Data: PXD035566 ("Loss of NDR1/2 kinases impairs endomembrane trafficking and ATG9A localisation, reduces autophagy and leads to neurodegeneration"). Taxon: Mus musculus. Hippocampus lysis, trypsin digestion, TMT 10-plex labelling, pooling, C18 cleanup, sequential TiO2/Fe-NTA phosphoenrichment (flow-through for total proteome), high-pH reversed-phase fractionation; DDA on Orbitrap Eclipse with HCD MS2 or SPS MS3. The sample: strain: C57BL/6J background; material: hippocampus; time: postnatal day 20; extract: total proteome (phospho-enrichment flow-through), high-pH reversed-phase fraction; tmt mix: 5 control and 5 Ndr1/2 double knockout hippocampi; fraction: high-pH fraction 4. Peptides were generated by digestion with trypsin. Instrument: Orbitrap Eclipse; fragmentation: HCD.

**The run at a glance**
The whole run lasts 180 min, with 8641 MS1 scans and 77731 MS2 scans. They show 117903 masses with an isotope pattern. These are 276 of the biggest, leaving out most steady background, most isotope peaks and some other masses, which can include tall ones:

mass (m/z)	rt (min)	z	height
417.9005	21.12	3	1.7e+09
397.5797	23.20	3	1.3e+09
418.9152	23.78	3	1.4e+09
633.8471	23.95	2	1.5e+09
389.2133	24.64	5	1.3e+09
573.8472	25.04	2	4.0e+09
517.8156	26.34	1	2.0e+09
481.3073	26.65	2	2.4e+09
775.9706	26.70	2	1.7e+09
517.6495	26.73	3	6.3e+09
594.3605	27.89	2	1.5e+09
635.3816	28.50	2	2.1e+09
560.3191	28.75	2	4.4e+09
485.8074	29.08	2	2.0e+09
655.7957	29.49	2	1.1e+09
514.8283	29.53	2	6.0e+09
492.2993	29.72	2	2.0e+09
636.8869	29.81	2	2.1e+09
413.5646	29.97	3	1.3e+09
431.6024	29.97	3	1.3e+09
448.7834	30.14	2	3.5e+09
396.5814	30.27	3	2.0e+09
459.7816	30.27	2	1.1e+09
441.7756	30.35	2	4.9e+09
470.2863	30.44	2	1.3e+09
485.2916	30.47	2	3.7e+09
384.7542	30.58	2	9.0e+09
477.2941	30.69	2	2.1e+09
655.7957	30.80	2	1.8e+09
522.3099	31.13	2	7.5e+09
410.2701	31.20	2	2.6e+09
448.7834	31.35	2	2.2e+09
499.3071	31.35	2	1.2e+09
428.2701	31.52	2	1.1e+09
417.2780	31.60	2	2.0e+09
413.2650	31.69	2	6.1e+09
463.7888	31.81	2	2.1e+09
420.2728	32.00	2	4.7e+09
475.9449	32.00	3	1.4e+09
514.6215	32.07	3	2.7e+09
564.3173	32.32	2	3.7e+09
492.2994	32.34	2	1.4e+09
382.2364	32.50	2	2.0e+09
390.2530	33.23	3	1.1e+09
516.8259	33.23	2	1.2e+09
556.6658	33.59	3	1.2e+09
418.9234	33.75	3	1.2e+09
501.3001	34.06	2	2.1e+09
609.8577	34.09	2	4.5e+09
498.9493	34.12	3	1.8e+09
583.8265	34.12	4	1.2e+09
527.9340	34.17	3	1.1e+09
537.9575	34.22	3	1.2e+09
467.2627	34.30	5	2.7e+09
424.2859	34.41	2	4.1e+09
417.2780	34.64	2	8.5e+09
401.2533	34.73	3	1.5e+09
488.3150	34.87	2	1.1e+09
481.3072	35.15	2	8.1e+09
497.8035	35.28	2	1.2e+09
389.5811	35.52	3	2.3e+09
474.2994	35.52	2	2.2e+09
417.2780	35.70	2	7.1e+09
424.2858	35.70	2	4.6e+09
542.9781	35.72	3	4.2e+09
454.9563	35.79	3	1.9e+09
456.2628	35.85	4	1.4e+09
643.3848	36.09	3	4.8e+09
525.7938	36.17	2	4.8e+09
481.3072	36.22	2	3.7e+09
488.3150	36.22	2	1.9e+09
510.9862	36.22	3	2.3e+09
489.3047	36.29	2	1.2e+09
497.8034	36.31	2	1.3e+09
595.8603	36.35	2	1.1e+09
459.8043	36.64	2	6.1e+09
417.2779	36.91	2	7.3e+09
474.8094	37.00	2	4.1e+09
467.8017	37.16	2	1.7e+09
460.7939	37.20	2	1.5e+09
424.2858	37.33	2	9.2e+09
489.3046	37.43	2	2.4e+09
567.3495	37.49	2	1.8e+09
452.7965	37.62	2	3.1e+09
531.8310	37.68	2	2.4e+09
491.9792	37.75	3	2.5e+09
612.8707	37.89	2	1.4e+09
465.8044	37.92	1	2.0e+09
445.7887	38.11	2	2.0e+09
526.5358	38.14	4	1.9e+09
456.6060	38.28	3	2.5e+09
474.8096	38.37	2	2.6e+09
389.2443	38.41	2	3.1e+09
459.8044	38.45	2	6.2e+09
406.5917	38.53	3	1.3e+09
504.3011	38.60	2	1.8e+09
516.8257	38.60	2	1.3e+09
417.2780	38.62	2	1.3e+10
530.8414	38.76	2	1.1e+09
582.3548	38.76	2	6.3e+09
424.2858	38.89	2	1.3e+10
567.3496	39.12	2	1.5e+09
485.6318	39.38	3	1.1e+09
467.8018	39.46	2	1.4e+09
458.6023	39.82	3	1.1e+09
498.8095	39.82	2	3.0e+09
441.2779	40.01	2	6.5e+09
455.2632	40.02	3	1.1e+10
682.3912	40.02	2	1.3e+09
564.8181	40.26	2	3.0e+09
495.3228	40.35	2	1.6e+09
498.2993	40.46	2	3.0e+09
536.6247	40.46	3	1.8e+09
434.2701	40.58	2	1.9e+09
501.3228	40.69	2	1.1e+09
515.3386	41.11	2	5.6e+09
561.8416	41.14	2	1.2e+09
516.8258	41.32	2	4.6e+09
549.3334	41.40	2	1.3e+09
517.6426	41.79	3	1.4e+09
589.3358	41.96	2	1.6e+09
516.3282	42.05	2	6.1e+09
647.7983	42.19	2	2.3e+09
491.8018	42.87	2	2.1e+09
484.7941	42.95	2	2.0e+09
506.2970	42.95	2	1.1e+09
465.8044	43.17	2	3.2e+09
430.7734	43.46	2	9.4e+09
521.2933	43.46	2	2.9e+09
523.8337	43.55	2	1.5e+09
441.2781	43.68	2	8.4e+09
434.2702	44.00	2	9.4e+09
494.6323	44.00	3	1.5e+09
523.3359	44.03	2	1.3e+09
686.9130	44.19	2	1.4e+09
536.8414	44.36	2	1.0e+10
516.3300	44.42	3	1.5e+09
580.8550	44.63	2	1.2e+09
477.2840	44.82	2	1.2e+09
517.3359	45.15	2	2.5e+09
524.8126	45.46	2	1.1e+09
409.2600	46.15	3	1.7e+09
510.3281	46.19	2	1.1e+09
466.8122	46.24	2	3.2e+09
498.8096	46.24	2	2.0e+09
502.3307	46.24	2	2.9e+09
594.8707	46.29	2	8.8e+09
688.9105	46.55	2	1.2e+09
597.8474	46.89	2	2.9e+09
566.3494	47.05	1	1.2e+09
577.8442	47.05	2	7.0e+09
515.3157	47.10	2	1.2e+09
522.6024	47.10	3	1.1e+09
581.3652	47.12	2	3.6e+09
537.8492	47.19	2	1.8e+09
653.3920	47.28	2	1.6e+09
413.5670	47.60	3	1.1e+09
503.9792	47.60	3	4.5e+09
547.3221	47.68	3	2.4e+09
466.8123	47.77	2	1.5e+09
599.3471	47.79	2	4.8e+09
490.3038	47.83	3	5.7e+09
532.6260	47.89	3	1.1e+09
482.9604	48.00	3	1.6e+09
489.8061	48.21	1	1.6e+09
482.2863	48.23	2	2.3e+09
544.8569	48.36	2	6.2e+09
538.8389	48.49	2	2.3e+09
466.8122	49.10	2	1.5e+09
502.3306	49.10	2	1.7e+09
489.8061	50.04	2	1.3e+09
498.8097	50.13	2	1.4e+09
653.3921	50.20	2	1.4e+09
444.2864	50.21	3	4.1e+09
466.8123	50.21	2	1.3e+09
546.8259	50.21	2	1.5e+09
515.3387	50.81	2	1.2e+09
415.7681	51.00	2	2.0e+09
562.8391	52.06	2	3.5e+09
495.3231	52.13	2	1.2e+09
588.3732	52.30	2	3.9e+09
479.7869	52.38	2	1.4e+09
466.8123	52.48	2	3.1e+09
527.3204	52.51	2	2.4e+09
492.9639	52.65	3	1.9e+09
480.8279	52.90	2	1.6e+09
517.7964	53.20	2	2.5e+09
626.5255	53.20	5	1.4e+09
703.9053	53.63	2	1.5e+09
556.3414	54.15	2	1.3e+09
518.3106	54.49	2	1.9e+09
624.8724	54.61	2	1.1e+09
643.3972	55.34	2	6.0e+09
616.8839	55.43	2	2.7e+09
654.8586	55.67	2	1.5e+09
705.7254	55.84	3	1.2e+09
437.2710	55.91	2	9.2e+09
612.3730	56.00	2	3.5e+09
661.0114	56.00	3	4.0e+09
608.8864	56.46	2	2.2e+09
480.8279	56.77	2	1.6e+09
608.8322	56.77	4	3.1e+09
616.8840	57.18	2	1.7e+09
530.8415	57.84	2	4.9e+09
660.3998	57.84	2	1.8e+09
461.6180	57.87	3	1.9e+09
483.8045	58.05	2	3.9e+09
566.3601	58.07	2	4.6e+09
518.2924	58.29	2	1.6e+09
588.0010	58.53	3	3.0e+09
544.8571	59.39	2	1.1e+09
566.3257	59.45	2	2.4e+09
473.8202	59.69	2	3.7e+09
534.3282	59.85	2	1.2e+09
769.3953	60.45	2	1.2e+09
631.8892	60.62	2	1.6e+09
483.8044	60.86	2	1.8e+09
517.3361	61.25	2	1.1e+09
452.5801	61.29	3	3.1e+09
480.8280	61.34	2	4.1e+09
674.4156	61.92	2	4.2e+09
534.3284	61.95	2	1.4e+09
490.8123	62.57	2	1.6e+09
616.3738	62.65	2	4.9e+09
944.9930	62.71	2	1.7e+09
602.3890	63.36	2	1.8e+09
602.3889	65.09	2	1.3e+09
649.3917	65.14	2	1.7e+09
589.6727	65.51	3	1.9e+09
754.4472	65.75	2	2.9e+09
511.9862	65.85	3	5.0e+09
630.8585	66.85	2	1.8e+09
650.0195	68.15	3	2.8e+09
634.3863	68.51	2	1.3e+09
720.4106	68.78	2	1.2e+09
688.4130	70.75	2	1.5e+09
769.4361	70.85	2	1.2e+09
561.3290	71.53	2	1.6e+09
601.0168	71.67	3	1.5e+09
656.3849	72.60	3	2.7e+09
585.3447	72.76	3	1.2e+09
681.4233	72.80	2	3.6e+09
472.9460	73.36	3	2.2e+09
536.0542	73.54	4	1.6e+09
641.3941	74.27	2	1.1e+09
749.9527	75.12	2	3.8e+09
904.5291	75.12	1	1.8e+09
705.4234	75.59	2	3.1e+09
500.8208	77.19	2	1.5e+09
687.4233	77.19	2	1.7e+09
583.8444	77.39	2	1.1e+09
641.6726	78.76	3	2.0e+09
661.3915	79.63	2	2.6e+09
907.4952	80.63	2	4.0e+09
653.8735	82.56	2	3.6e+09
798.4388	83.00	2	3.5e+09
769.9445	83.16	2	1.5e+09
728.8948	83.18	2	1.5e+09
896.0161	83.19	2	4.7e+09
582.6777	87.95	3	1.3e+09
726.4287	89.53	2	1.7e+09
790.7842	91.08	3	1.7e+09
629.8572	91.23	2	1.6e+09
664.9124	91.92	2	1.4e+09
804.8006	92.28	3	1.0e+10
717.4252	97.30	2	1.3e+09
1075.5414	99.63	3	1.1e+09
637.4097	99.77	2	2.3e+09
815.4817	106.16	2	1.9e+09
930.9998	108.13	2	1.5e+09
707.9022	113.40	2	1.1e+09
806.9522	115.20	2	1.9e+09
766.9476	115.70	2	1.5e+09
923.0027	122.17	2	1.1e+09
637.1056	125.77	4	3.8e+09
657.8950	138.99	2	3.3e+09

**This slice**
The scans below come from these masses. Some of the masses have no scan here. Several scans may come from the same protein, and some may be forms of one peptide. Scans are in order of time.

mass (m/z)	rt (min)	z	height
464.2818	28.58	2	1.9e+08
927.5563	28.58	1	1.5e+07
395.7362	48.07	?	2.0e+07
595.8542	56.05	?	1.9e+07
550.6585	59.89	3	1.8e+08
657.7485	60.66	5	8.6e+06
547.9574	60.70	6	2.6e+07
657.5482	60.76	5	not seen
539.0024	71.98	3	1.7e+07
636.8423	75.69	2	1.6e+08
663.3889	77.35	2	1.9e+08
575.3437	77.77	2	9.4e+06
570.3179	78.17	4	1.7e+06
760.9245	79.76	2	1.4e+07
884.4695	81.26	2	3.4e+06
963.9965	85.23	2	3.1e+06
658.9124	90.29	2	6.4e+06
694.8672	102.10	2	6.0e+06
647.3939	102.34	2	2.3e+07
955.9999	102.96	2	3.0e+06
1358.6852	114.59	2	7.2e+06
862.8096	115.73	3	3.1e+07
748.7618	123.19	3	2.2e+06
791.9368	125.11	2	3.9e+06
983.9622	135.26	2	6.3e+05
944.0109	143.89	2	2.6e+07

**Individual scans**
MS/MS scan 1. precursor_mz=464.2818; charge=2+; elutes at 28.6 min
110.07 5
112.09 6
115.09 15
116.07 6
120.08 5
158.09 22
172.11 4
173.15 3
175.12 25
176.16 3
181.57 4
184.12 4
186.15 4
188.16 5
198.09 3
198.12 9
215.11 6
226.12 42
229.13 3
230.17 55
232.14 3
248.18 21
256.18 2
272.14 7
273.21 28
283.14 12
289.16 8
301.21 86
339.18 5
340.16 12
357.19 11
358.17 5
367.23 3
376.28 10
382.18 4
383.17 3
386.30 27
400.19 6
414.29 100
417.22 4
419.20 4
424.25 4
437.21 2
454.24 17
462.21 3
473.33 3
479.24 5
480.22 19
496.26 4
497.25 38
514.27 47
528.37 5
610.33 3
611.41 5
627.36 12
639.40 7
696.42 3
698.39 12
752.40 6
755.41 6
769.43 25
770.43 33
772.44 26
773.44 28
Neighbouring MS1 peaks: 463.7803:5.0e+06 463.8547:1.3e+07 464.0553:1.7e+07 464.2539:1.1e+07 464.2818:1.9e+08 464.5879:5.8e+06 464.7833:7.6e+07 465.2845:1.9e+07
Leading candidate: (+229.16)-AIPQGGR (confident)
Protein: A-type potassium channel modulatory protein DPP6 (Dpp6, Q9Z218)
Annotation: {"Imm-R-NH3": 112.09, "y_1-NH3+": 158.09, "y_1+": 175.12, "internal PQ-CO": 198.12, "y_2-NH3+": 215.11, "internal PQ": 226.12, "whole tag": 230.17, "y_2+": 232.14, "y_3-NH3+": 272.14, "a_1+": 273.21, "internal PQG": 283.14, "y_3+": 289.16, "b_1+": 301.21, "internal PQGG": 340.16, "a_2+": 386.30, "y_4-NH3+": 400.19, "b_2+": 414.29, "y_4+": 417.22, "y_5-NH3+": 497.25, "y_5+": 514.27, "y_6-NH3+": 610.33, "a_4+": 611.41, "y_6+": 627.36, "b_4+": 639.40, "b_5+": 696.42}

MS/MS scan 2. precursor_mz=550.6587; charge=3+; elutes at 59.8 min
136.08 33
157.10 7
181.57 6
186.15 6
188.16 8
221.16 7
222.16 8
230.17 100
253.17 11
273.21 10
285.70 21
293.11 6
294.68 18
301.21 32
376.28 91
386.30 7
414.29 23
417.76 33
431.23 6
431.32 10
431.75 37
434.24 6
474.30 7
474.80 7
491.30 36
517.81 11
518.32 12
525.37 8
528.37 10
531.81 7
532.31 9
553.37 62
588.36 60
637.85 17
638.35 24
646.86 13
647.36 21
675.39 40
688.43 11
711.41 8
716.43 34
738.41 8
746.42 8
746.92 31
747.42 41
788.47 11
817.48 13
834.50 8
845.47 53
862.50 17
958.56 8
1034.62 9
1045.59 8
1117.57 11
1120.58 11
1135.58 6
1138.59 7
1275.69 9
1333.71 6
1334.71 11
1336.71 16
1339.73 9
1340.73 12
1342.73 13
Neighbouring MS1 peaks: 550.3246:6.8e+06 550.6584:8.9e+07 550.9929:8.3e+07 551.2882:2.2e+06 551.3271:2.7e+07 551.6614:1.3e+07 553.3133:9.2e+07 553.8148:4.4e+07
Leading candidate: (+229.16)-AIRYEISPDK(+229.16) (confident)
Protein: A-type potassium channel modulatory protein DPP6 (Dpp6, Q9Z218)
Annotation: {"Imm-Y": 136.08, "whole tag": 230.17, "a_1+": 273.21, "b_3++": 285.70, "internal YE": 293.11, "y_3++": 294.68, "b_1+": 301.21, "y_1+": 376.28, "a_2+": 386.30, "b_2+": 414.29, "b_5++": 431.75, "y_2+": 491.30, "b_7++": 531.81, "b_7++ isotope": 532.31, "b_3-NH3+": 553.37, "y_3+": 588.36, "b_9++": 637.85, "b_9++ isotope": 638.35, "y_4+": 675.39, "b_4-NH3+": 716.43, "y_5+": 788.47, "a_5+": 834.50, "b_5-NH3+": 845.47, "b_5+": 862.50, "b_6-NH3+": 958.56, "b_7-NH3+": 1045.59}

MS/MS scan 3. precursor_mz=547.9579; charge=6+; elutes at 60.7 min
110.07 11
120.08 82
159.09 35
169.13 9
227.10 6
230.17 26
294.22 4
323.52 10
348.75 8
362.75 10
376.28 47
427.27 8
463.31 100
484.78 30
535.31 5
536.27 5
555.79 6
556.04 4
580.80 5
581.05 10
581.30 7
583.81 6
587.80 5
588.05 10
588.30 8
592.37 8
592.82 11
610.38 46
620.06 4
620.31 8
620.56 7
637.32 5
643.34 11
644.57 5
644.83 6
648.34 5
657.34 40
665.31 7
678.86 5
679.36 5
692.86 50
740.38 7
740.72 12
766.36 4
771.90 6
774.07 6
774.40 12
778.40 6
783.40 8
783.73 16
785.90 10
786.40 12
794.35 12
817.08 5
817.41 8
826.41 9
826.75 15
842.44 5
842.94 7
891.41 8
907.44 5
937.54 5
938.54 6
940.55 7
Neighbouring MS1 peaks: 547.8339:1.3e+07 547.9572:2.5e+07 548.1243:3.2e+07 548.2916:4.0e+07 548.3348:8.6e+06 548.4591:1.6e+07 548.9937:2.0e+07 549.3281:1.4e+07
Leading candidate: (+229.16)-K(+229.16)HEDESEAWLHRQNEEPVFSK(+229.16) (confident)
Protein: A-type potassium channel modulatory protein DPP6 (Dpp6, Q9Z218)
Annotation: {"Imm-H": 110.07, "Imm-F": 120.08, "Imm-W": 159.09, "internal EP": 227.10, "whole tag": 230.17, "b_1++": 294.22, "b_4+++": 323.52, "b_2++": 362.75, "y_1+": 376.28, "b_3++": 427.27, "y_2+": 463.31, "b_4++": 484.78, "internal LHRQ": 535.31, "internal HRQN": 536.27, "y_8-NH3++": 581.30, "b_6-H2O++": 583.81, "y_3-H2O+": 592.37, "b_6++": 592.82, "y_3+": 610.38, "b_7-H2O++": 648.34, "b_7++": 657.34, "b_8++": 692.86, "b_14+++": 740.38, "b_14+++ isotope": 740.72, "b_15+++": 783.40, "b_15+++ isotope": 783.73, "b_9++": 785.90, "b_9++ isotope": 786.40, "b_16+++": 826.41, "b_16+++ isotope": 826.75, "b_10++": 842.44, "b_10++ isotope": 842.94}

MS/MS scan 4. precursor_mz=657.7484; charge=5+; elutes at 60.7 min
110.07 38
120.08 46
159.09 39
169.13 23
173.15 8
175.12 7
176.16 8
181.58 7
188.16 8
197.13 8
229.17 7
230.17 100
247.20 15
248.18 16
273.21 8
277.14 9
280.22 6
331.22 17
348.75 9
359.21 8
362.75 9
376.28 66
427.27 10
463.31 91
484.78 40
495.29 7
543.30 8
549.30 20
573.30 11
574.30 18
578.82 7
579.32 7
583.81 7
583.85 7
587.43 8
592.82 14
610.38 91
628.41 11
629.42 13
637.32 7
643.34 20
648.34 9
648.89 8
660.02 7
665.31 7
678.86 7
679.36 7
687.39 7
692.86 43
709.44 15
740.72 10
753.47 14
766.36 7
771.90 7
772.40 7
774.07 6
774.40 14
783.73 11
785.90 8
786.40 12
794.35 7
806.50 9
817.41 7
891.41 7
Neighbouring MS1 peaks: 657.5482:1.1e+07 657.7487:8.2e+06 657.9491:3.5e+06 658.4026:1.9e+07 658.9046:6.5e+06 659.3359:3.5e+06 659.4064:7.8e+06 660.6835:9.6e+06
Leading candidate: (+229.16)-K(+229.16)HEDESEAWLHRQNEEPVFSK(+229.16) as its M+2 isotope (confident)
Protein: A-type potassium channel modulatory protein DPP6 (Dpp6, Q9Z218)
Annotation: {"Imm-H": 110.07, "Imm-F": 120.08, "Imm-W": 159.09, "internal PV-CO": 169.13, "internal PV": 197.13, "whole tag": 230.17, "b_2++": 362.75, "y_1+": 376.28, "b_3++": 427.27, "y_2+": 463.31, "b_4++": 484.78, "b_5++": 549.30, "b_6-H2O++": 583.81, "b_1+": 587.43, "b_6++": 592.82, "y_3+": 610.38, "b_7-H2O++": 648.34, "b_8++": 692.86, "y_4+": 709.44, "b_9++": 785.90, "b_9++ isotope": 786.40, "y_5+": 806.50}

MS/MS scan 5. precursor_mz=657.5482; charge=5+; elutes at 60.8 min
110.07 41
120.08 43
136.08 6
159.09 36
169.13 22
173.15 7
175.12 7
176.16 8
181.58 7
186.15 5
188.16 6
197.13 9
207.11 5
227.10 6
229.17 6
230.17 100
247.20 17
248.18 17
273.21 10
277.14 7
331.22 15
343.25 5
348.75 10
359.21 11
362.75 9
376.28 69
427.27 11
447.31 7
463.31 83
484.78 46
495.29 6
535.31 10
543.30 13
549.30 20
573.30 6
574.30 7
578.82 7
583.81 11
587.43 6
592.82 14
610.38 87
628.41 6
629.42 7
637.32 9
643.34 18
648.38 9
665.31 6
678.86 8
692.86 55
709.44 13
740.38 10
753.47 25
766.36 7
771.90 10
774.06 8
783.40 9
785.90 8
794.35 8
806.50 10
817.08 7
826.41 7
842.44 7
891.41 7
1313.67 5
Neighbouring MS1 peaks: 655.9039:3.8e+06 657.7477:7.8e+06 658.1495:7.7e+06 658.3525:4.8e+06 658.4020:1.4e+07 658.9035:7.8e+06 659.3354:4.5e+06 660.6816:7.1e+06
Leading candidate: (+229.16)-K(+229.16)HEDESEAWLHRQNEEPVFSK(+229.16) as its M+1 isotope (confident)
Protein: A-type potassium channel modulatory protein DPP6 (Dpp6, Q9Z218)
Annotation: {"Imm-H": 110.07, "Imm-F": 120.08, "Imm-W": 159.09, "internal PV-CO": 169.13, "internal PV": 197.13, "internal EP": 227.10, "whole tag": 230.17, "b_2++": 362.75, "y_1+": 376.28, "b_3++": 427.27, "y_2+": 463.31, "b_4++": 484.78, "internal LHRQ": 535.31, "b_5++": 549.30, "b_6-H2O++": 583.81, "b_1+": 587.43, "b_6++": 592.82, "y_3+": 610.38, "b_8++": 692.86, "y_4+": 709.44, "b_14+++": 740.38, "b_15+++": 783.40, "b_9++": 785.90, "y_5+": 806.50, "b_16+++": 826.41, "b_10++": 842.44, "b_7+": 1313.67}

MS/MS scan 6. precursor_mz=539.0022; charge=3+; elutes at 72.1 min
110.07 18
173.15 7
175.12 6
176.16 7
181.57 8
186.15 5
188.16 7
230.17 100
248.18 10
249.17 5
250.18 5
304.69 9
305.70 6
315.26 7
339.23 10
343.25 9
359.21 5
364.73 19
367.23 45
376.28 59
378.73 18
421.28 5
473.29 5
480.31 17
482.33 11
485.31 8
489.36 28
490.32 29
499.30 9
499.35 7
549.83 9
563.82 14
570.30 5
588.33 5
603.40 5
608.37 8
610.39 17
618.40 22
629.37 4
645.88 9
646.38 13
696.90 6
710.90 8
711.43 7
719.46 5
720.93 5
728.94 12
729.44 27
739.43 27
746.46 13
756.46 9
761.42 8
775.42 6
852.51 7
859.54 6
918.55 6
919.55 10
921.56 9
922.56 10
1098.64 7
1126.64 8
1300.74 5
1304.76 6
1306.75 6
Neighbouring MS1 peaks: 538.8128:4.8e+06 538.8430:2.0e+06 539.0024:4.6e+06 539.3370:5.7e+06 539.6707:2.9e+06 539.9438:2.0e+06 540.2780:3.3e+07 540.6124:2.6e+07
Leading candidate: (+229.16)-IRQEIQELK(+229.16) (confident)
Protein: Vacuolar protein sorting-associated protein 11 homolog (Vps11, Q91W86)
Annotation: {"whole tag": 230.17, "b_2++": 250.18, "b_3-NH3++": 305.70, "a_1+": 315.26, "b_1+": 343.25, "y_1+": 376.28, "b_4++": 378.73, "b_2-NH3+": 482.33, "y_2+": 489.36, "b_6++": 499.30, "b_2+": 499.35, "y_7-H2O++": 549.83, "b_7++": 563.82, "b_3-NH3+": 610.39, "y_3+": 618.40, "y_4-NH3+": 729.44, "b_4-NH3+": 739.43, "y_4+": 746.46, "b_4+": 756.46, "b_5-NH3+": 852.51, "y_5+": 859.54, "y_7-H2O+": 1098.64, "b_7+": 1126.64}

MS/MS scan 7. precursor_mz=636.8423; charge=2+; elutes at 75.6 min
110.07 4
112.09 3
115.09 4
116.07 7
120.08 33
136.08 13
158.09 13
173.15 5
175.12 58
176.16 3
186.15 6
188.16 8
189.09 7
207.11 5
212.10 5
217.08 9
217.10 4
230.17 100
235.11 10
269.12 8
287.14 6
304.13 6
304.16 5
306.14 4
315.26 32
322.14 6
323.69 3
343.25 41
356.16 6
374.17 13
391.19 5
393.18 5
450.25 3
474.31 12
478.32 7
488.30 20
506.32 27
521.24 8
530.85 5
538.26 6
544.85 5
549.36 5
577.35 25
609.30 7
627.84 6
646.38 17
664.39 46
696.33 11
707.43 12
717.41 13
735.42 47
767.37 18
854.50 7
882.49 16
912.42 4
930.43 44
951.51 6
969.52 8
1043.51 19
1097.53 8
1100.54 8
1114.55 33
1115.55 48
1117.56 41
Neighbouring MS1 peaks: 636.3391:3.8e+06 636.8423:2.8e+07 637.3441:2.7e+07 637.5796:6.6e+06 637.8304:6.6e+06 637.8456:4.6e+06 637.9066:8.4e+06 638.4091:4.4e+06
Leading candidate: (+229.16)-LYASAFSER (confident)
Protein: A-type potassium channel modulatory protein DPP6 (Dpp6, Q9Z218) (or a close relative)
Annotation: {"Imm-R-NH3": 112.09, "Imm-F": 120.08, "Imm-Y": 136.08, "y_1-NH3+": 158.09, "y_1+": 175.12, "internal SE-CO": 189.09, "internal YA-CO": 207.11, "internal SE": 217.08, "whole tag": 230.17, "internal YA": 235.11, "y_2-NH3+": 287.14, "internal YAS-H2O": 304.13, "y_2+": 304.16, "internal SAF": 306.14, "a_1+": 315.26, "internal YAS": 322.14, "b_1+": 343.25, "y_3-NH3+": 374.17, "y_3+": 391.19, "internal YASA": 393.18, "a_2+": 478.32, "b_2-H2O+": 488.30, "b_2+": 506.32, "y_4-NH3+": 521.24, "y_4+": 538.26, "a_3+": 549.36, "b_3+": 577.35, "y_5+": 609.30, "precursor-H2O++": 627.84, "b_4-H2O+": 646.38, "b_4+": 664.39, "y_6+": 696.33, "a_5+": 707.43, "b_5-H2O+": 717.41, "b_5+": 735.42, "y_7+": 767.37, "a_6+": 854.50, "b_6+": 882.49, "y_8-H2O+": 912.42, "y_8+": 930.43, "b_7-H2O+": 951.51, "b_7+": 969.52}

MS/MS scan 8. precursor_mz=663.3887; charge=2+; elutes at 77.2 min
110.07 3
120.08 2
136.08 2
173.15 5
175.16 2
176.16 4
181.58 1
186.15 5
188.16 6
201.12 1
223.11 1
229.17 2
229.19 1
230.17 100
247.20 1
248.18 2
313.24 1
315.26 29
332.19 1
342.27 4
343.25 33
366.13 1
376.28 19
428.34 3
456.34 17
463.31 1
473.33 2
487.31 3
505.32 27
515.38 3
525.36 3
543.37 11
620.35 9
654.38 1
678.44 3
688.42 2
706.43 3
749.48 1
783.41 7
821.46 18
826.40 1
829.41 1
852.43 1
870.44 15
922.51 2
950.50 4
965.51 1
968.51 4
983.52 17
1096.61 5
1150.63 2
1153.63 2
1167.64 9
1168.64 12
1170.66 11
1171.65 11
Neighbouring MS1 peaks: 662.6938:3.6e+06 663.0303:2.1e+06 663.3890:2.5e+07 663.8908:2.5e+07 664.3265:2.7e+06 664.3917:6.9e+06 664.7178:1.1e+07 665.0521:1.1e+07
Leading candidate: (+229.16)-ILSYDEK(+229.16) (confident)
Protein: A-type potassium channel modulatory protein DPP6 (Dpp6, Q9Z218)
Annotation: {"Imm-Y": 136.08, "internal LS": 201.12, "whole tag": 230.17, "a_1+": 315.26, "b_1+": 343.25, "internal SYD": 366.13, "y_1+": 376.28, "a_2+": 428.34, "b_2+": 456.34, "y_2-H2O+": 487.31, "y_2+": 505.32, "a_3+": 515.38, "b_3-H2O+": 525.36, "b_3+": 543.37, "y_3+": 620.35, "precursor-H2O++": 654.38, "a_4+": 678.44, "b_4-H2O+": 688.42, "b_4+": 706.43, "y_4+": 783.41, "b_5+": 821.46, "y_5-H2O+": 852.43, "y_5+": 870.44, "a_6+": 922.51, "b_6+": 950.50, "y_6-H2O+": 965.51, "y_6+": 983.52}

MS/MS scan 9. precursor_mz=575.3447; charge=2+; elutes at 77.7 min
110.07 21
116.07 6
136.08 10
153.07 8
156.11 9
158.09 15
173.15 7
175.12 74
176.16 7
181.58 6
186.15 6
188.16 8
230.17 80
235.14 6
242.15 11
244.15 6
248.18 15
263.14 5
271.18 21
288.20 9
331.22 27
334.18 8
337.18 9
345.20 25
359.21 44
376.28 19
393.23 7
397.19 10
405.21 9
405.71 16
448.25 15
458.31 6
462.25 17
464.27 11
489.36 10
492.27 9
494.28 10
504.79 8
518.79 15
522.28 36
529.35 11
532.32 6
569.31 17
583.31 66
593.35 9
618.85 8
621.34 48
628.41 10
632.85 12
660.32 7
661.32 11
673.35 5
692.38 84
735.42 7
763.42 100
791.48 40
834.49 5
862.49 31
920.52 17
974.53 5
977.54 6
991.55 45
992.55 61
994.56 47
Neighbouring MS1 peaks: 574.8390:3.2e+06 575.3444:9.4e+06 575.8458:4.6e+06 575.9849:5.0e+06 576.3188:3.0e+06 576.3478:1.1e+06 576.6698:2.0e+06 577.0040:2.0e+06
Leading candidate: (+229.16)-EYVAAVLR (confident)
Protein: Vacuolar protein sorting-associated protein 11 homolog (Vps11, Q91W86)
Annotation: {"Imm-Y": 136.08, "y_1-NH3+": 158.09, "y_1+": 175.12, "whole tag": 230.17, "internal YV-CO": 235.14, "internal VAA": 242.15, "internal YV": 263.14, "y_2-NH3+": 271.18, "y_2+": 288.20, "a_1+": 331.22, "internal YVA": 334.18, "b_1+": 359.21, "internal YVAA": 405.21, "y_4+": 458.31, "a_2+": 494.28, "b_2+": 522.28, "y_5+": 529.35, "a_3+": 593.35, "b_3+": 621.34, "y_6+": 628.41, "b_4+": 692.38, "a_5+": 735.42, "b_5+": 763.42, "y_7+": 791.48, "a_6+": 834.49, "b_6+": 862.49}

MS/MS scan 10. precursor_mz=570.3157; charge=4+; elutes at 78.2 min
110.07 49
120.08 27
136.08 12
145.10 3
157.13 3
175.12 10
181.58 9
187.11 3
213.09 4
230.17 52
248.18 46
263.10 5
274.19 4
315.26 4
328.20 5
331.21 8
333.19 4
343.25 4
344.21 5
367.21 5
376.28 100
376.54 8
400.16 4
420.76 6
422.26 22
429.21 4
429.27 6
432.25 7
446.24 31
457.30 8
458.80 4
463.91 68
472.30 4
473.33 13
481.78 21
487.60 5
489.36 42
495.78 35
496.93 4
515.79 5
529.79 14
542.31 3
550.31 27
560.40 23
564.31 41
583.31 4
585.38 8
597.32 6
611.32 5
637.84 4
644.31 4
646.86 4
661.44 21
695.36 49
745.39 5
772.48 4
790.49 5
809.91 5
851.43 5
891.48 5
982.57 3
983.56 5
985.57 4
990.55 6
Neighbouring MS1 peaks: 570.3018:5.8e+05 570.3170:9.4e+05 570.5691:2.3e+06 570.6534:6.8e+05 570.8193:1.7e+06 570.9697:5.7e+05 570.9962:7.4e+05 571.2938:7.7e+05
Leading candidate: TK(+229.16)SESEVHFDVETAIK(+229.16) (confident)
Protein: Vacuolar protein sorting-associated protein 11 homolog (Vps11, Q91W86)
Annotation: {"Imm-H": 110.07, "Imm-F": 120.08, "y_1+": 376.28, "b_8+++": 376.54, "b_6++": 446.24, "b_10+++": 463.91, "y_2+": 489.36, "b_7++": 495.78, "b_11+++": 496.93, "y_3+": 560.40, "b_8++": 564.31, "b_9++": 637.84, "y_4+": 661.44, "b_10++": 695.36, "b_5-NH3+": 745.39, "y_5-H2O+": 772.48, "y_5+": 790.49, "b_13-NH3++": 851.43, "b_6+": 891.48, "b_7+": 990.55}

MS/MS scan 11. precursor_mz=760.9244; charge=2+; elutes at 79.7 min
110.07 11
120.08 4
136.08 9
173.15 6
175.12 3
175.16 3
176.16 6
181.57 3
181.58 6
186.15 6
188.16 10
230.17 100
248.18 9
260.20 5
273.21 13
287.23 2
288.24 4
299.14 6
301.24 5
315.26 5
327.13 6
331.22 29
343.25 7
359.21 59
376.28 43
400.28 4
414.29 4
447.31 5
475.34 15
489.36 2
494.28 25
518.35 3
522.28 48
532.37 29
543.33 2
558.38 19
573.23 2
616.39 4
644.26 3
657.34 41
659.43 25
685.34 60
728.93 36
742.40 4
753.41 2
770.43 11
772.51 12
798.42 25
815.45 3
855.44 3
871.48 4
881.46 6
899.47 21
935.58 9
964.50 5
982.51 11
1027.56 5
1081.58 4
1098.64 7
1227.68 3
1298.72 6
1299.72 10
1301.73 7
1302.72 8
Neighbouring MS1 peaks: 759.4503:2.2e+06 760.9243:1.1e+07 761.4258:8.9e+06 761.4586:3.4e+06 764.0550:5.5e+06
Leading candidate: (+229.16)-EYYITM(+15.99)VK(+229.16) (confident)
Protein: A-type potassium channel modulatory protein DPP6 (Dpp6, Q9Z218) (or a close relative)
Annotation: {"Imm-Y": 136.08, "whole tag": 230.17, "internal YY-CO": 299.14, "internal YY": 327.13, "a_1+": 331.22, "b_1+": 359.21, "y_1+": 376.28, "y_2+": 475.34, "a_2+": 494.28, "b_2+": 522.28, "y_3-CH4SO+": 558.38, "a_3+": 657.34, "y_4-CH4SO+": 659.43, "b_3+": 685.34, "precursor-CH4SO++": 728.93, "a_4+": 770.43, "y_5-CH4SO+": 772.51, "b_4+": 798.42, "a_5+": 871.48, "b_5-H2O+": 881.46, "b_5+": 899.47, "y_6-CH4SO+": 935.58, "b_6-CH4SO+": 982.51, "b_7-CH4SO+": 1081.58, "y_7-CH4SO+": 1098.64}

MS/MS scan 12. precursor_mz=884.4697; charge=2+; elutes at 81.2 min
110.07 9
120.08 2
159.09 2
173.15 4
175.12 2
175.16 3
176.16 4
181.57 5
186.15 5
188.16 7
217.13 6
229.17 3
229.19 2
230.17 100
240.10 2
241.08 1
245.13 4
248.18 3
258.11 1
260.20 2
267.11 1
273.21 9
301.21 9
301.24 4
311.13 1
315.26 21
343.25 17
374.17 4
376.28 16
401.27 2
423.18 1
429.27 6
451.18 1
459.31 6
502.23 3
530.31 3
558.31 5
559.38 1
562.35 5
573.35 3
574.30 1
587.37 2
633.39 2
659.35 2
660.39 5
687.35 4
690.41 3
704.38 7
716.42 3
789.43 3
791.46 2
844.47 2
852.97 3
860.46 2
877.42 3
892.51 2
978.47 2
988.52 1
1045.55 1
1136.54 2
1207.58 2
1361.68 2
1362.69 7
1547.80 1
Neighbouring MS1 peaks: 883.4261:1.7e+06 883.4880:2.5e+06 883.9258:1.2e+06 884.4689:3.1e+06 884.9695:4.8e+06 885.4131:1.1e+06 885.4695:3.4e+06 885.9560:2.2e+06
Leading candidate: (+229.16)-LPFEQAESNM(+15.99)K(+229.16) (confident)
Protein: Vacuolar protein sorting-associated protein 11 homolog (Vps11, Q91W86)
Annotation: {"Imm-F": 120.08, "whole tag": 230.17, "a_1+": 315.26, "b_1+": 343.25, "y_1+": 376.28, "y_2-CH4SO+": 459.31, "a_3+": 559.38, "y_3-CH4SO+": 573.35, "b_3+": 587.37, "y_4-CH4SO+": 660.39, "b_4+": 716.42, "y_5-CH4SO+": 789.43, "b_5+": 844.47, "y_6-CH4SO+": 860.46, "y_7-CH4SO+": 988.52, "y_10-CH4SO+": 1361.68}

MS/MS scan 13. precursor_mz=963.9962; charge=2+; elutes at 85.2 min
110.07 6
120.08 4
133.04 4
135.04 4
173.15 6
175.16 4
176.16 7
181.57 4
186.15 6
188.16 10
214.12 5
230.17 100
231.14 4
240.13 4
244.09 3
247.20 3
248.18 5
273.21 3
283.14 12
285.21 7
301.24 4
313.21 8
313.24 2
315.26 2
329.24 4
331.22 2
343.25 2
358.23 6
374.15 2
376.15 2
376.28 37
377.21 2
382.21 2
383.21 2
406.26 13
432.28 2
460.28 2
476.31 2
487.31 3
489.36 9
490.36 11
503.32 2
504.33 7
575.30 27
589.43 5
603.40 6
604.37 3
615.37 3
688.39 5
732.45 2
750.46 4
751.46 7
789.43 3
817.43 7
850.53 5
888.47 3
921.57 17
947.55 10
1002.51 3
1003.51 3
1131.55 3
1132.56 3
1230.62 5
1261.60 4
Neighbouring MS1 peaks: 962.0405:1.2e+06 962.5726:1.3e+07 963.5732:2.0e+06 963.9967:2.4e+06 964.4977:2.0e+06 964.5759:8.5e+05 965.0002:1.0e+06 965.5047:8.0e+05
Leading candidate: (+229.16)-M(+15.99)FDLEANEEVQK(+229.16) (probable)
Protein: A-type potassium channel modulatory protein DPP6 (Dpp6, Q9Z218)
Annotation: {"Imm-F": 120.08, "whole tag": 230.17, "y_1+": 376.28, "b_1+": 377.21, "b_2-CH4SO+": 460.28, "y_2-NH3+": 487.31, "y_2+": 504.33, "b_3-CH4SO+": 575.30, "y_3+": 603.40, "b_4-CH4SO+": 688.39, "y_4+": 732.45, "b_5-CH4SO+": 817.43, "b_6-CH4SO+": 888.47, "b_7-CH4SO+": 1002.51, "b_7-CH4SO+ isotope": 1003.51, "b_8-CH4SO+": 1131.55, "b_8-CH4SO+ isotope": 1132.56}

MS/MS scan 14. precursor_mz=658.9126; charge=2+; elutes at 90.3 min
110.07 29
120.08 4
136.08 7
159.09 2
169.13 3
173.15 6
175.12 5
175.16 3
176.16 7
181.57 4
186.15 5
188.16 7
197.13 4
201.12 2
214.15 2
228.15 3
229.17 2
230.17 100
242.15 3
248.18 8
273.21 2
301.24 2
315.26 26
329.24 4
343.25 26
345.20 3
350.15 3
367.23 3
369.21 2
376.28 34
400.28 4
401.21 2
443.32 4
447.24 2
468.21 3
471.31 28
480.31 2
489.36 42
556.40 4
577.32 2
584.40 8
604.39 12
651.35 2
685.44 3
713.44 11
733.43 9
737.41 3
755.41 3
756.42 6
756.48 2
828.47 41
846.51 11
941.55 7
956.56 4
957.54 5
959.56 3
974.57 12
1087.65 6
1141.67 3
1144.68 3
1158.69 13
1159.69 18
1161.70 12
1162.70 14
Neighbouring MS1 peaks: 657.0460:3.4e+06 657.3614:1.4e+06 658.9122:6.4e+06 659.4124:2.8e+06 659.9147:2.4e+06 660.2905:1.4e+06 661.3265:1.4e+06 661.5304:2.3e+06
Leading candidate: (+229.16)-IQLEDIK(+229.16) (likely); (+229.16)-LQIEDLK(+229.16) (unlikely)
Mass alone cannot separate the I and L versions.
Protein: Vacuolar protein sorting-associated protein 11 homolog (Vps11, Q91W86)
Annotation, taking the likeliest candidate: {"internal QL-CO": 214.15, "whole tag": 230.17, "internal QL": 242.15, "a_1+": 315.26, "b_1+": 343.25, "y_1+": 376.28, "a_2+": 443.32, "b_2+": 471.31, "y_2+": 489.36, "a_3+": 556.40, "b_3+": 584.40, "y_3+": 604.39, "a_4+": 685.44, "b_4+": 713.44, "y_4+": 733.43, "b_5+": 828.47, "y_5+": 846.51, "b_6+": 941.55, "y_6-H2O+": 956.56, "y_6-NH3+": 957.54, "y_6+": 974.57}

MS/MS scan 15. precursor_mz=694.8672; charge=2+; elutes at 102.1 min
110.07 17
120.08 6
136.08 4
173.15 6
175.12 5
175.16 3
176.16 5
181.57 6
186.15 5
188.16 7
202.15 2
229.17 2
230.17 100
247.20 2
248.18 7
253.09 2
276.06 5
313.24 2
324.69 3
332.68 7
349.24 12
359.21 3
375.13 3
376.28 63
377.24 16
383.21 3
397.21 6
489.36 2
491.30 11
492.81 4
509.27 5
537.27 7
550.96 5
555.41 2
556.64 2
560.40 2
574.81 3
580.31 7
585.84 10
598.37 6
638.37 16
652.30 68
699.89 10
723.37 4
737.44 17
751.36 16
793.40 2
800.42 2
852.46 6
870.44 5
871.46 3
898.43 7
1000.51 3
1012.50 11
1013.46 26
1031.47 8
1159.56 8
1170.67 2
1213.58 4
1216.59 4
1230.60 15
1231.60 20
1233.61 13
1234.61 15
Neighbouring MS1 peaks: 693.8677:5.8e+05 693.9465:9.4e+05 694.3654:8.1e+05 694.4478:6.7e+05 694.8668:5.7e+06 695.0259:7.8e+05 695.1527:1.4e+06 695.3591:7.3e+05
Leading candidate: (+229.16)-FC(+57.02)DVFDK(+229.16) (confident)
Protein: Vacuolar protein sorting-associated protein 11 homolog (Vps11, Q91W86)
Annotation: {"Imm-F": 120.08, "whole tag": 230.17, "internal C(+57.02)D": 276.06, "a_1+": 349.24, "internal C(+57.02)DV": 375.13, "y_1+": 376.28, "b_1+": 377.24, "y_2+": 491.30, "a_2+": 509.27, "b_2+": 537.27, "y_3+": 638.37, "b_3+": 652.30, "a_4+": 723.37, "y_4+": 737.44, "b_4+": 751.36, "y_5+": 852.46, "a_5+": 870.44, "b_5+": 898.43, "y_6+": 1012.50, "b_6+": 1013.46}

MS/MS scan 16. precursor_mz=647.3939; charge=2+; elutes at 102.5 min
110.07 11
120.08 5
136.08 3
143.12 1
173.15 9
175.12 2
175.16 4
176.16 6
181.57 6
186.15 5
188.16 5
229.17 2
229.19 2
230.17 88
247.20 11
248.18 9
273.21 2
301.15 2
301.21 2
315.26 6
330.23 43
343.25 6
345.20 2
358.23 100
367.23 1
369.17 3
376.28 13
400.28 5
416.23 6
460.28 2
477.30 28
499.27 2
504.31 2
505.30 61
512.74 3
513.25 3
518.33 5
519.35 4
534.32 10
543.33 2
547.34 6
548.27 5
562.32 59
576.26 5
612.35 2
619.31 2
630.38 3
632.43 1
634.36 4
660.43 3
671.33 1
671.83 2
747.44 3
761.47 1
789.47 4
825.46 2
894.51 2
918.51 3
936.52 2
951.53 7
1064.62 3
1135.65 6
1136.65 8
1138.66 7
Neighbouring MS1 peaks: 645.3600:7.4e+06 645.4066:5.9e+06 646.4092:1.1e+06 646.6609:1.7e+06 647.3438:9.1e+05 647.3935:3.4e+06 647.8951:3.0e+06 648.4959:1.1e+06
Leading candidate: (+229.16)-LGFLEEK(+229.16) (probable)
Protein: A-type potassium channel modulatory protein DPP6 (Dpp6, Q9Z218)
Annotation: {"Imm-F": 120.08, "whole tag": 230.17, "a_1+": 315.26, "b_1+": 343.25, "y_1+": 376.28, "b_2+": 400.28, "a_3+": 519.35, "b_3+": 547.34, "a_4+": 632.43, "y_3+": 634.36, "b_4+": 660.43, "y_4+": 747.44, "a_5+": 761.47, "b_5+": 789.47, "y_5+": 894.51, "b_6+": 918.51, "y_6+": 951.53}

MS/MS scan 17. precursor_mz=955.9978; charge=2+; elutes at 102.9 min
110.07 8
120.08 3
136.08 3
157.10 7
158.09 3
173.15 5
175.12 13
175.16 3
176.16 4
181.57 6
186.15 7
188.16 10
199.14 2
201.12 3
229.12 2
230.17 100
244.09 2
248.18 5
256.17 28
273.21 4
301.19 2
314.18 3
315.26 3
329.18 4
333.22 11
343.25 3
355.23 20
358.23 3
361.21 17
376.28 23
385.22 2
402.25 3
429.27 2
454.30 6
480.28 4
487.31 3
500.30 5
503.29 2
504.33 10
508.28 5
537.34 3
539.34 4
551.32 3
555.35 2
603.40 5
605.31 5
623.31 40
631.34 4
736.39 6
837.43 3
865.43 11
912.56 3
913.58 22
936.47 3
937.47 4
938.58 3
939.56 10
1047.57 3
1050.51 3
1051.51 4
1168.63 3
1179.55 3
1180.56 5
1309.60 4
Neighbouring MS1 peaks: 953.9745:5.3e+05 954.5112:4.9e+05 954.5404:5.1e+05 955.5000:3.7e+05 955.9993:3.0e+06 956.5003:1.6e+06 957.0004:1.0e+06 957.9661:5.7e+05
Relative to scan 13, this peptide measures about 16.00 Da lighter. The peaks in common include scan 13's y_1+, y_2+ and y_3+. Moved by the same mass: scan 13's b_1+ to 361.21.
Leading candidate: (+229.16)-MFDLEANEEVQK(+229.16) (confident)
Protein: A-type potassium channel modulatory protein DPP6 (Dpp6, Q9Z218)
Annotation: {"Imm-F": 120.08, "whole tag": 230.17, "a_1+": 333.22, "b_1+": 361.21, "y_1+": 376.28, "a_2+": 480.28, "y_2-NH3+": 487.31, "y_2+": 504.33, "b_2+": 508.28, "y_3+": 603.40, "b_3+": 623.31, "b_4+": 736.39, "a_5+": 837.43, "b_5+": 865.43, "b_6+": 936.47, "b_6+ isotope": 937.47, "b_7+": 1050.51, "b_8+": 1179.55}

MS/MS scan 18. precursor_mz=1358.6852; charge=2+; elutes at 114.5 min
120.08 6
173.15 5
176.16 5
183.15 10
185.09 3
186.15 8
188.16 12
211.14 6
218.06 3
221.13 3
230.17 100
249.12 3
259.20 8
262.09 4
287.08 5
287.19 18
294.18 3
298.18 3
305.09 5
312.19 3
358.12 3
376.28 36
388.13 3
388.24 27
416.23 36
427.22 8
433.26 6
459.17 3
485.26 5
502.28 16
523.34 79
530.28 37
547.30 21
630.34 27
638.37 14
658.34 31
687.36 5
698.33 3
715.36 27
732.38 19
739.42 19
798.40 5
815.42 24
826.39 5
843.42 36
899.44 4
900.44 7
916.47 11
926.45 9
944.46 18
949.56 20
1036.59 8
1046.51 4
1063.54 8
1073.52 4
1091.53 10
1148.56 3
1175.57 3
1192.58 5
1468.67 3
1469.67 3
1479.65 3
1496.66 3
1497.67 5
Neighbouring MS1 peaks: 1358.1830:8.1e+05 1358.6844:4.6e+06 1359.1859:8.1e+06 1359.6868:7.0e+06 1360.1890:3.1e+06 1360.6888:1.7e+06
Leading candidate: (+229.16)-GENQGQTFTC(+57.02)GSALSPITDFK(+229.16) (confident)
Protein: A-type potassium channel modulatory protein DPP6 (Dpp6, Q9Z218)
Annotation: {"Imm-F": 120.08, "internal PI-CO": 183.15, "internal SP": 185.09, "internal PI": 211.14, "internal C(+57.02)G": 218.06, "internal TF-CO": 221.13, "whole tag": 230.17, "internal TF": 249.12, "a_1+": 259.20, "internal TC(+57.02)": 262.09, "internal C(+57.02)GS-H2O": 287.08, "b_1+": 287.19, "internal PIT-H2O": 294.18, "internal LSP": 298.18, "internal C(+57.02)GS": 305.09, "internal PIT": 312.19, "y_1+": 376.28, "a_2+": 388.24, "b_2+": 416.23, "internal PITD": 427.22, "a_3+": 502.28, "y_2+": 523.34, "b_3+": 530.28, "a_4+": 630.34, "y_3+": 638.37, "b_4+": 658.34, "a_5+": 687.36, "b_5-NH3+": 698.33, "b_5+": 715.36, "y_4+": 739.42, "a_6+": 815.42, "b_6-NH3+": 826.39, "b_6+": 843.42, "a_7+": 916.47, "b_7-H2O+": 926.45, "b_7+": 944.46, "y_6+": 949.56, "y_7+": 1036.59, "a_8+": 1063.54, "b_8-H2O+": 1073.52, "b_8+": 1091.53, "b_9+": 1192.58, "a_12+": 1468.67, "a_12+ isotope": 1469.67, "b_12-NH3+": 1479.65, "b_12+": 1496.66, "b_12+ isotope": 1497.67}

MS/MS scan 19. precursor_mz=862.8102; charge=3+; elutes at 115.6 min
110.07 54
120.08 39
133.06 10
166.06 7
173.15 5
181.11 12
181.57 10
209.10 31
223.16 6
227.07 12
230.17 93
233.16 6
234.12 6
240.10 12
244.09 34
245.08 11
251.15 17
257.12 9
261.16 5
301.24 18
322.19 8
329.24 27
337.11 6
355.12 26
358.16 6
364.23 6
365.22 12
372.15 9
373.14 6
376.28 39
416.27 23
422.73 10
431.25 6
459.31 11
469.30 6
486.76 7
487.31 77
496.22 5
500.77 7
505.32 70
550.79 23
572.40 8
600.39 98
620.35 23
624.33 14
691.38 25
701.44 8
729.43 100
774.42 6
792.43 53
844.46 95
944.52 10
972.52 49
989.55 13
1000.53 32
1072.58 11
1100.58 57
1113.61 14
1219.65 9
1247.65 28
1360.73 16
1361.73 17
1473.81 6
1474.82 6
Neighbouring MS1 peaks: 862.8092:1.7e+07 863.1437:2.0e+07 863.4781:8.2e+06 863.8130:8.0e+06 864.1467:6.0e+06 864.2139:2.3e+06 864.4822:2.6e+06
Leading candidate: (+229.16)-VSALEDQQFLIIHATADEK(+229.16) (confident)
Protein: A-type potassium channel modulatory protein DPP6 (Dpp6, Q9Z218)
Annotation: {"Imm-H": 110.07, "Imm-F": 120.08, "internal HA-CO": 181.11, "internal HA": 209.10, "internal IH-CO": 223.16, "internal ED-H2O": 227.07, "whole tag": 230.17, "internal FL-CO": 233.16, "internal DQ": 244.09, "internal ED": 245.08, "internal IH": 251.15, "internal QQ": 257.12, "internal FL": 261.16, "a_1+": 301.24, "internal IHA": 322.19, "b_1+": 329.24, "internal EDQ-H2O": 355.12, "internal LED": 358.16, "internal IIH": 364.23, "internal DQQ": 372.15, "internal EDQ": 373.14, "y_1+": 376.28, "b_2+": 416.27, "a_3+": 459.31, "b_3-H2O+": 469.30, "b_3+": 487.31, "y_7++": 500.77, "y_2+": 505.32, "a_4+": 572.40, "b_4+": 600.39, "y_3+": 620.35, "y_4+": 691.38, "a_5+": 701.44, "b_5+": 729.43, "y_5-H2O+": 774.42, "y_5+": 792.43, "b_6+": 844.46, "a_7+": 944.52, "b_7+": 972.52, "y_7+": 1000.53, "a_8+": 1072.58, "b_8+": 1100.58, "y_8+": 1113.61, "a_9+": 1219.65, "b_9+": 1247.65, "b_10+": 1360.73, "b_10+ isotope": 1361.73, "b_11+": 1473.81, "b_11+ isotope": 1474.82}

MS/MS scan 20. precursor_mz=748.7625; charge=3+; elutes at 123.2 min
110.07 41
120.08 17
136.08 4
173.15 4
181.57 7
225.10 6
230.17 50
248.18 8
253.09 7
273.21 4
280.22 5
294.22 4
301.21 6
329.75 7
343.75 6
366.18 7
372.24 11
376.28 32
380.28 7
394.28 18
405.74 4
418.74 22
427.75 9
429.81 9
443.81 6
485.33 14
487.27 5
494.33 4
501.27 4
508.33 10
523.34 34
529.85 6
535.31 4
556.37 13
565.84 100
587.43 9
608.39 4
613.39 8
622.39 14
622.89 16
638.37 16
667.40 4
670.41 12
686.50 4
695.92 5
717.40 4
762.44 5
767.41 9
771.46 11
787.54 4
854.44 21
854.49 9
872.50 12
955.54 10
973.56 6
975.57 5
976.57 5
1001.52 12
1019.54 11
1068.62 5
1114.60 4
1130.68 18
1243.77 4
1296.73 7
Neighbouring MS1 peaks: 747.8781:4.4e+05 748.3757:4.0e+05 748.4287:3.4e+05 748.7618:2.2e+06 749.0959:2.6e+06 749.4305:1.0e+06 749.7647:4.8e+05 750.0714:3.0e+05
Leading candidate: (+229.16)-K(+229.16)VTVEDLFSEDFK(+229.16) (confident)
Protein: A-type potassium channel modulatory protein DPP6 (Dpp6, Q9Z218)
Annotation: {"Imm-F": 120.08, "whole tag": 230.17, "b_1++": 294.22, "b_2++": 343.75, "y_1+": 376.28, "b_3++": 394.28, "b_4++": 443.81, "b_5++": 508.33, "y_2+": 523.34, "b_6++": 565.84, "b_1+": 587.43, "b_7-H2O++": 613.39, "b_7++": 622.39, "b_7++ isotope": 622.89, "y_3+": 638.37, "b_2+": 686.50, "b_8++": 695.92, "y_4+": 767.41, "b_3+": 787.54, "y_5+": 854.44, "y_6+": 1001.52, "y_7+": 1114.60, "b_6+": 1130.68, "b_7+": 1243.77}

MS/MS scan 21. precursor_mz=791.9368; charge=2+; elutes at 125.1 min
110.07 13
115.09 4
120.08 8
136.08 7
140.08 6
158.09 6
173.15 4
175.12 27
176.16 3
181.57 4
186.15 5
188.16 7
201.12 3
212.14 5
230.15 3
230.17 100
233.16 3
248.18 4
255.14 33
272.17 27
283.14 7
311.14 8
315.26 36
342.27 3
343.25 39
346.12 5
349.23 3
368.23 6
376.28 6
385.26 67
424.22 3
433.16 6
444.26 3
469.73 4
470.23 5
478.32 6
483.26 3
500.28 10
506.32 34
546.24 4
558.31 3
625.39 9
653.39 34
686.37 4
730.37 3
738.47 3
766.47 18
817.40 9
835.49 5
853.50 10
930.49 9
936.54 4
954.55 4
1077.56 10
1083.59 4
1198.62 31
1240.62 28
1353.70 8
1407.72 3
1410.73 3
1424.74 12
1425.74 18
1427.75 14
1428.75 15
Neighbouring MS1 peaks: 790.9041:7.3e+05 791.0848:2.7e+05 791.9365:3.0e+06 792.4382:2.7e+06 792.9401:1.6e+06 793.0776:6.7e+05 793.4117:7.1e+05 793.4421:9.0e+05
Leading candidate: (+229.16)-IYFLSTEDLPR (confident)
Protein: A-type potassium channel modulatory protein DPP6 (Dpp6, Q9Z218)
Annotation: {"Imm-F": 120.08, "Imm-Y": 136.08, "y_1-NH3+": 158.09, "y_1+": 175.12, "internal LS": 201.12, "whole tag": 230.17, "y_2-NH3+": 255.14, "y_2+": 272.17, "internal YF-CO": 283.14, "internal YF": 311.14, "a_1+": 315.26, "b_1+": 343.25, "internal TED": 346.12, "y_3-NH3+": 368.23, "y_3+": 385.26, "internal YFL": 424.22, "internal STED": 433.16, "a_2+": 478.32, "y_4-NH3+": 483.26, "y_4+": 500.28, "b_2+": 506.32, "a_3+": 625.39, "b_3+": 653.39, "y_6+": 730.37, "a_4+": 738.47, "b_4+": 766.47, "y_7+": 817.40, "b_5-H2O+": 835.49, "b_5+": 853.50, "y_8+": 930.49, "b_6-H2O+": 936.54, "b_6+": 954.55, "y_9+": 1077.56, "b_7+": 1083.59, "b_8+": 1198.62, "y_10+": 1240.62}

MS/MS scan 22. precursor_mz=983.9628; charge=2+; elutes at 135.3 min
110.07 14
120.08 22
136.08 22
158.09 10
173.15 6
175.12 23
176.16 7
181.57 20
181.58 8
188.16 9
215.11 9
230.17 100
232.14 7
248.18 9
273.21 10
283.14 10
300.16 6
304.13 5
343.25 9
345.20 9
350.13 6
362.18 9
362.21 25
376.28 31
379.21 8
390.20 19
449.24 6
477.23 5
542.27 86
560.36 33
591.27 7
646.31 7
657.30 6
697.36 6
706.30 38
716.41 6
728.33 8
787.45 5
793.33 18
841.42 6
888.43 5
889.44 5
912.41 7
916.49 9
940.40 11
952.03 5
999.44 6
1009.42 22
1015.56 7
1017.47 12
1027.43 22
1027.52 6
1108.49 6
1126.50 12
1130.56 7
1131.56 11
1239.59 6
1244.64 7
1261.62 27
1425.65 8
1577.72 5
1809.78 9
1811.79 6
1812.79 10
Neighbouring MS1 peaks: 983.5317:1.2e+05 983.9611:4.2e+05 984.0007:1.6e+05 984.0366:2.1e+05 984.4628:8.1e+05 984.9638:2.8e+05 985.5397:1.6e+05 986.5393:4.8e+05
Leading candidate: (+229.16)-C(+57.02)SNDSFSVIADYFGR (confident)
Protein: Vacuolar protein sorting-associated protein 11 homolog (Vps11, Q91W86)
Annotation: {"Imm-F": 120.08, "Imm-Y": 136.08, "y_1-NH3+": 158.09, "y_1+": 175.12, "y_2-NH3+": 215.11, "whole tag": 230.17, "y_2+": 232.14, "internal IAD": 300.16, "internal DSF": 350.13, "y_3-NH3+": 362.18, "a_1+": 362.21, "y_3+": 379.21, "b_1+": 390.20, "a_2+": 449.24, "b_2+": 477.23, "y_4+": 542.27, "b_3+": 591.27, "y_5+": 657.30, "b_4+": 706.30, "y_6+": 728.33, "b_5+": 793.33, "y_7+": 841.42, "a_6+": 912.41, "b_6+": 940.40, "a_7+": 999.44, "b_7-H2O+": 1009.42, "b_7+": 1027.43, "y_9+": 1027.52, "b_8-H2O+": 1108.49, "b_8+": 1126.50, "b_9+": 1239.59, "y_11+": 1261.62, "b_11+": 1425.65, "y_14+": 1577.72}

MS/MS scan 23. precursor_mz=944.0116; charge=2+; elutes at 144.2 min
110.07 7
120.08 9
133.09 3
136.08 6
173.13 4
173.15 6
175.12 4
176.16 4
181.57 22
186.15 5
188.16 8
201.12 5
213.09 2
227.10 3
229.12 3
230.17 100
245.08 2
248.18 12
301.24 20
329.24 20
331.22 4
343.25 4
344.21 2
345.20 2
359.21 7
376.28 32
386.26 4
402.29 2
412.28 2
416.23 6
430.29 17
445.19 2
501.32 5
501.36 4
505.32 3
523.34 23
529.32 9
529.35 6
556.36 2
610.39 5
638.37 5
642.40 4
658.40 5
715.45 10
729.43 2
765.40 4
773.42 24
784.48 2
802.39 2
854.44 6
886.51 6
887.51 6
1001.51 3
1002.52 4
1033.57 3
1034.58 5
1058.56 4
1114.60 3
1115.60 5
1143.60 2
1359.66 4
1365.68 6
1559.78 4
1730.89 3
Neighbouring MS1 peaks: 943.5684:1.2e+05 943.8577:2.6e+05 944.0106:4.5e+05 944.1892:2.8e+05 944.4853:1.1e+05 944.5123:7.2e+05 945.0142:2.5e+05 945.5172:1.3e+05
Compared with scan 20, this peptide measures about 357.26 Da lighter. Shared peaks include that scan's y_1+, y_2+, y_3+, y_5+, y_6+ and y_7+. Shifted by that mass: that scan's b_2+ to 329.24 (b_1+ here), b_3+ to 430.29 (b_2+ here), b_6+ to 773.42 (b_5+ here), b_7+ to 886.51 (b_6+ here).
Leading candidate: (+229.16)-VTVEDLFSEDFK(+229.16) (confident)
Protein: A-type potassium channel modulatory protein DPP6 (Dpp6, Q9Z218)
Annotation: {"Imm-F": 120.08, "whole tag": 230.17, "a_1+": 301.24, "b_1+": 329.24, "y_1+": 376.28, "a_2+": 402.29, "b_2-H2O+": 412.28, "b_2+": 430.29, "internal TVED": 445.19, "a_3+": 501.36, "y_2+": 523.34, "b_3+": 529.35, "y_3+": 638.37, "b_4+": 658.40, "b_5+": 773.42, "y_5+": 854.44, "b_6+": 886.51, "b_6+ isotope": 887.51, "y_6+": 1001.51, "y_6+ isotope": 1002.52, "b_7+": 1033.57, "y_7+": 1114.60}

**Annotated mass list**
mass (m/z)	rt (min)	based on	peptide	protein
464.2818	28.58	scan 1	(+229.16)-AIPQGGR	Dpp6
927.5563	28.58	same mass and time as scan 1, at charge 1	(+229.16)-AIPQGGR	Dpp6
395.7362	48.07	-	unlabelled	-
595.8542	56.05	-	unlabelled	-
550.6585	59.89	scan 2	(+229.16)-AIRYEISPDK(+229.16)	Dpp6
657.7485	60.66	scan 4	(+229.16)-K(+229.16)HEDESEAWLHRQNEEPVFSK(+229.16) as its M+2 isotope	Dpp6
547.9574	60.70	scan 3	(+229.16)-K(+229.16)HEDESEAWLHRQNEEPVFSK(+229.16)	Dpp6
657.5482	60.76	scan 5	(+229.16)-K(+229.16)HEDESEAWLHRQNEEPVFSK(+229.16) as its M+1 isotope	Dpp6
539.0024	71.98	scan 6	(+229.16)-IRQEIQELK(+229.16)	Vps11
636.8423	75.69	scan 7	(+229.16)-LYASAFSER	Dpp6 (or a close relative)
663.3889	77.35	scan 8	(+229.16)-ILSYDEK(+229.16)	Dpp6
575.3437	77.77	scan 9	(+229.16)-EYVAAVLR	Vps11
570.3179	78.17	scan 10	TK(+229.16)SESEVHFDVETAIK(+229.16)	Vps11
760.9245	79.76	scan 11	(+229.16)-EYYITM(+15.99)VK(+229.16)	Dpp6 (or a close relative)
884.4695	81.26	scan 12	(+229.16)-LPFEQAESNM(+15.99)K(+229.16)	Vps11
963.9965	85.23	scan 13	(+229.16)-M(+15.99)FDLEANEEVQK(+229.16)	Dpp6
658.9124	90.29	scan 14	(+229.16)-IQLEDIK(+229.16) (I or L uncertain)	Vps11
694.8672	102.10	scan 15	(+229.16)-FC(+57.02)DVFDK(+229.16)	Vps11
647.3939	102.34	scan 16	(+229.16)-LGFLEEK(+229.16)	Dpp6
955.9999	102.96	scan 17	(+229.16)-MFDLEANEEVQK(+229.16)	Dpp6
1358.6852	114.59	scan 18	(+229.16)-GENQGQTFTC(+57.02)GSALSPITDFK(+229.16)	Dpp6
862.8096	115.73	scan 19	(+229.16)-VSALEDQQFLIIHATADEK(+229.16)	Dpp6
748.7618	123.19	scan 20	(+229.16)-K(+229.16)VTVEDLFSEDFK(+229.16)	Dpp6
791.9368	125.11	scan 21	(+229.16)-IYFLSTEDLPR	Dpp6
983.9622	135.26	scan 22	(+229.16)-C(+57.02)SNDSFSVIADYFGR	Vps11
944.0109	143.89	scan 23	(+229.16)-VTVEDLFSEDFK(+229.16)	Dpp6

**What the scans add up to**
- Scans 1, 2, 3, 4, 5, 7, 8, 11, 13, 16, 17, 18, 19, 20, 21 and 23: 13 peptides of A-type potassium channel modulatory protein DPP6 (Dpp6, Q9Z218). These scans cover residues 69-81, 128-137, 319-326, 360-380, 390-396, 429-435, 439-449, 512-523, 619-625, 665-694 and 715-733 of its 804 residues. 2 of the peptides could also come from a close relative.
- Scans 6, 9, 10, 12, 14, 15 and 22: 7 peptides of Vacuolar protein sorting-associated protein 11 homolog (Vps11, Q91W86). These scans cover residues 476-491, 518-524, 536-546, 659-665, 736-743, 803-811 and 890-904 of its 941 residues.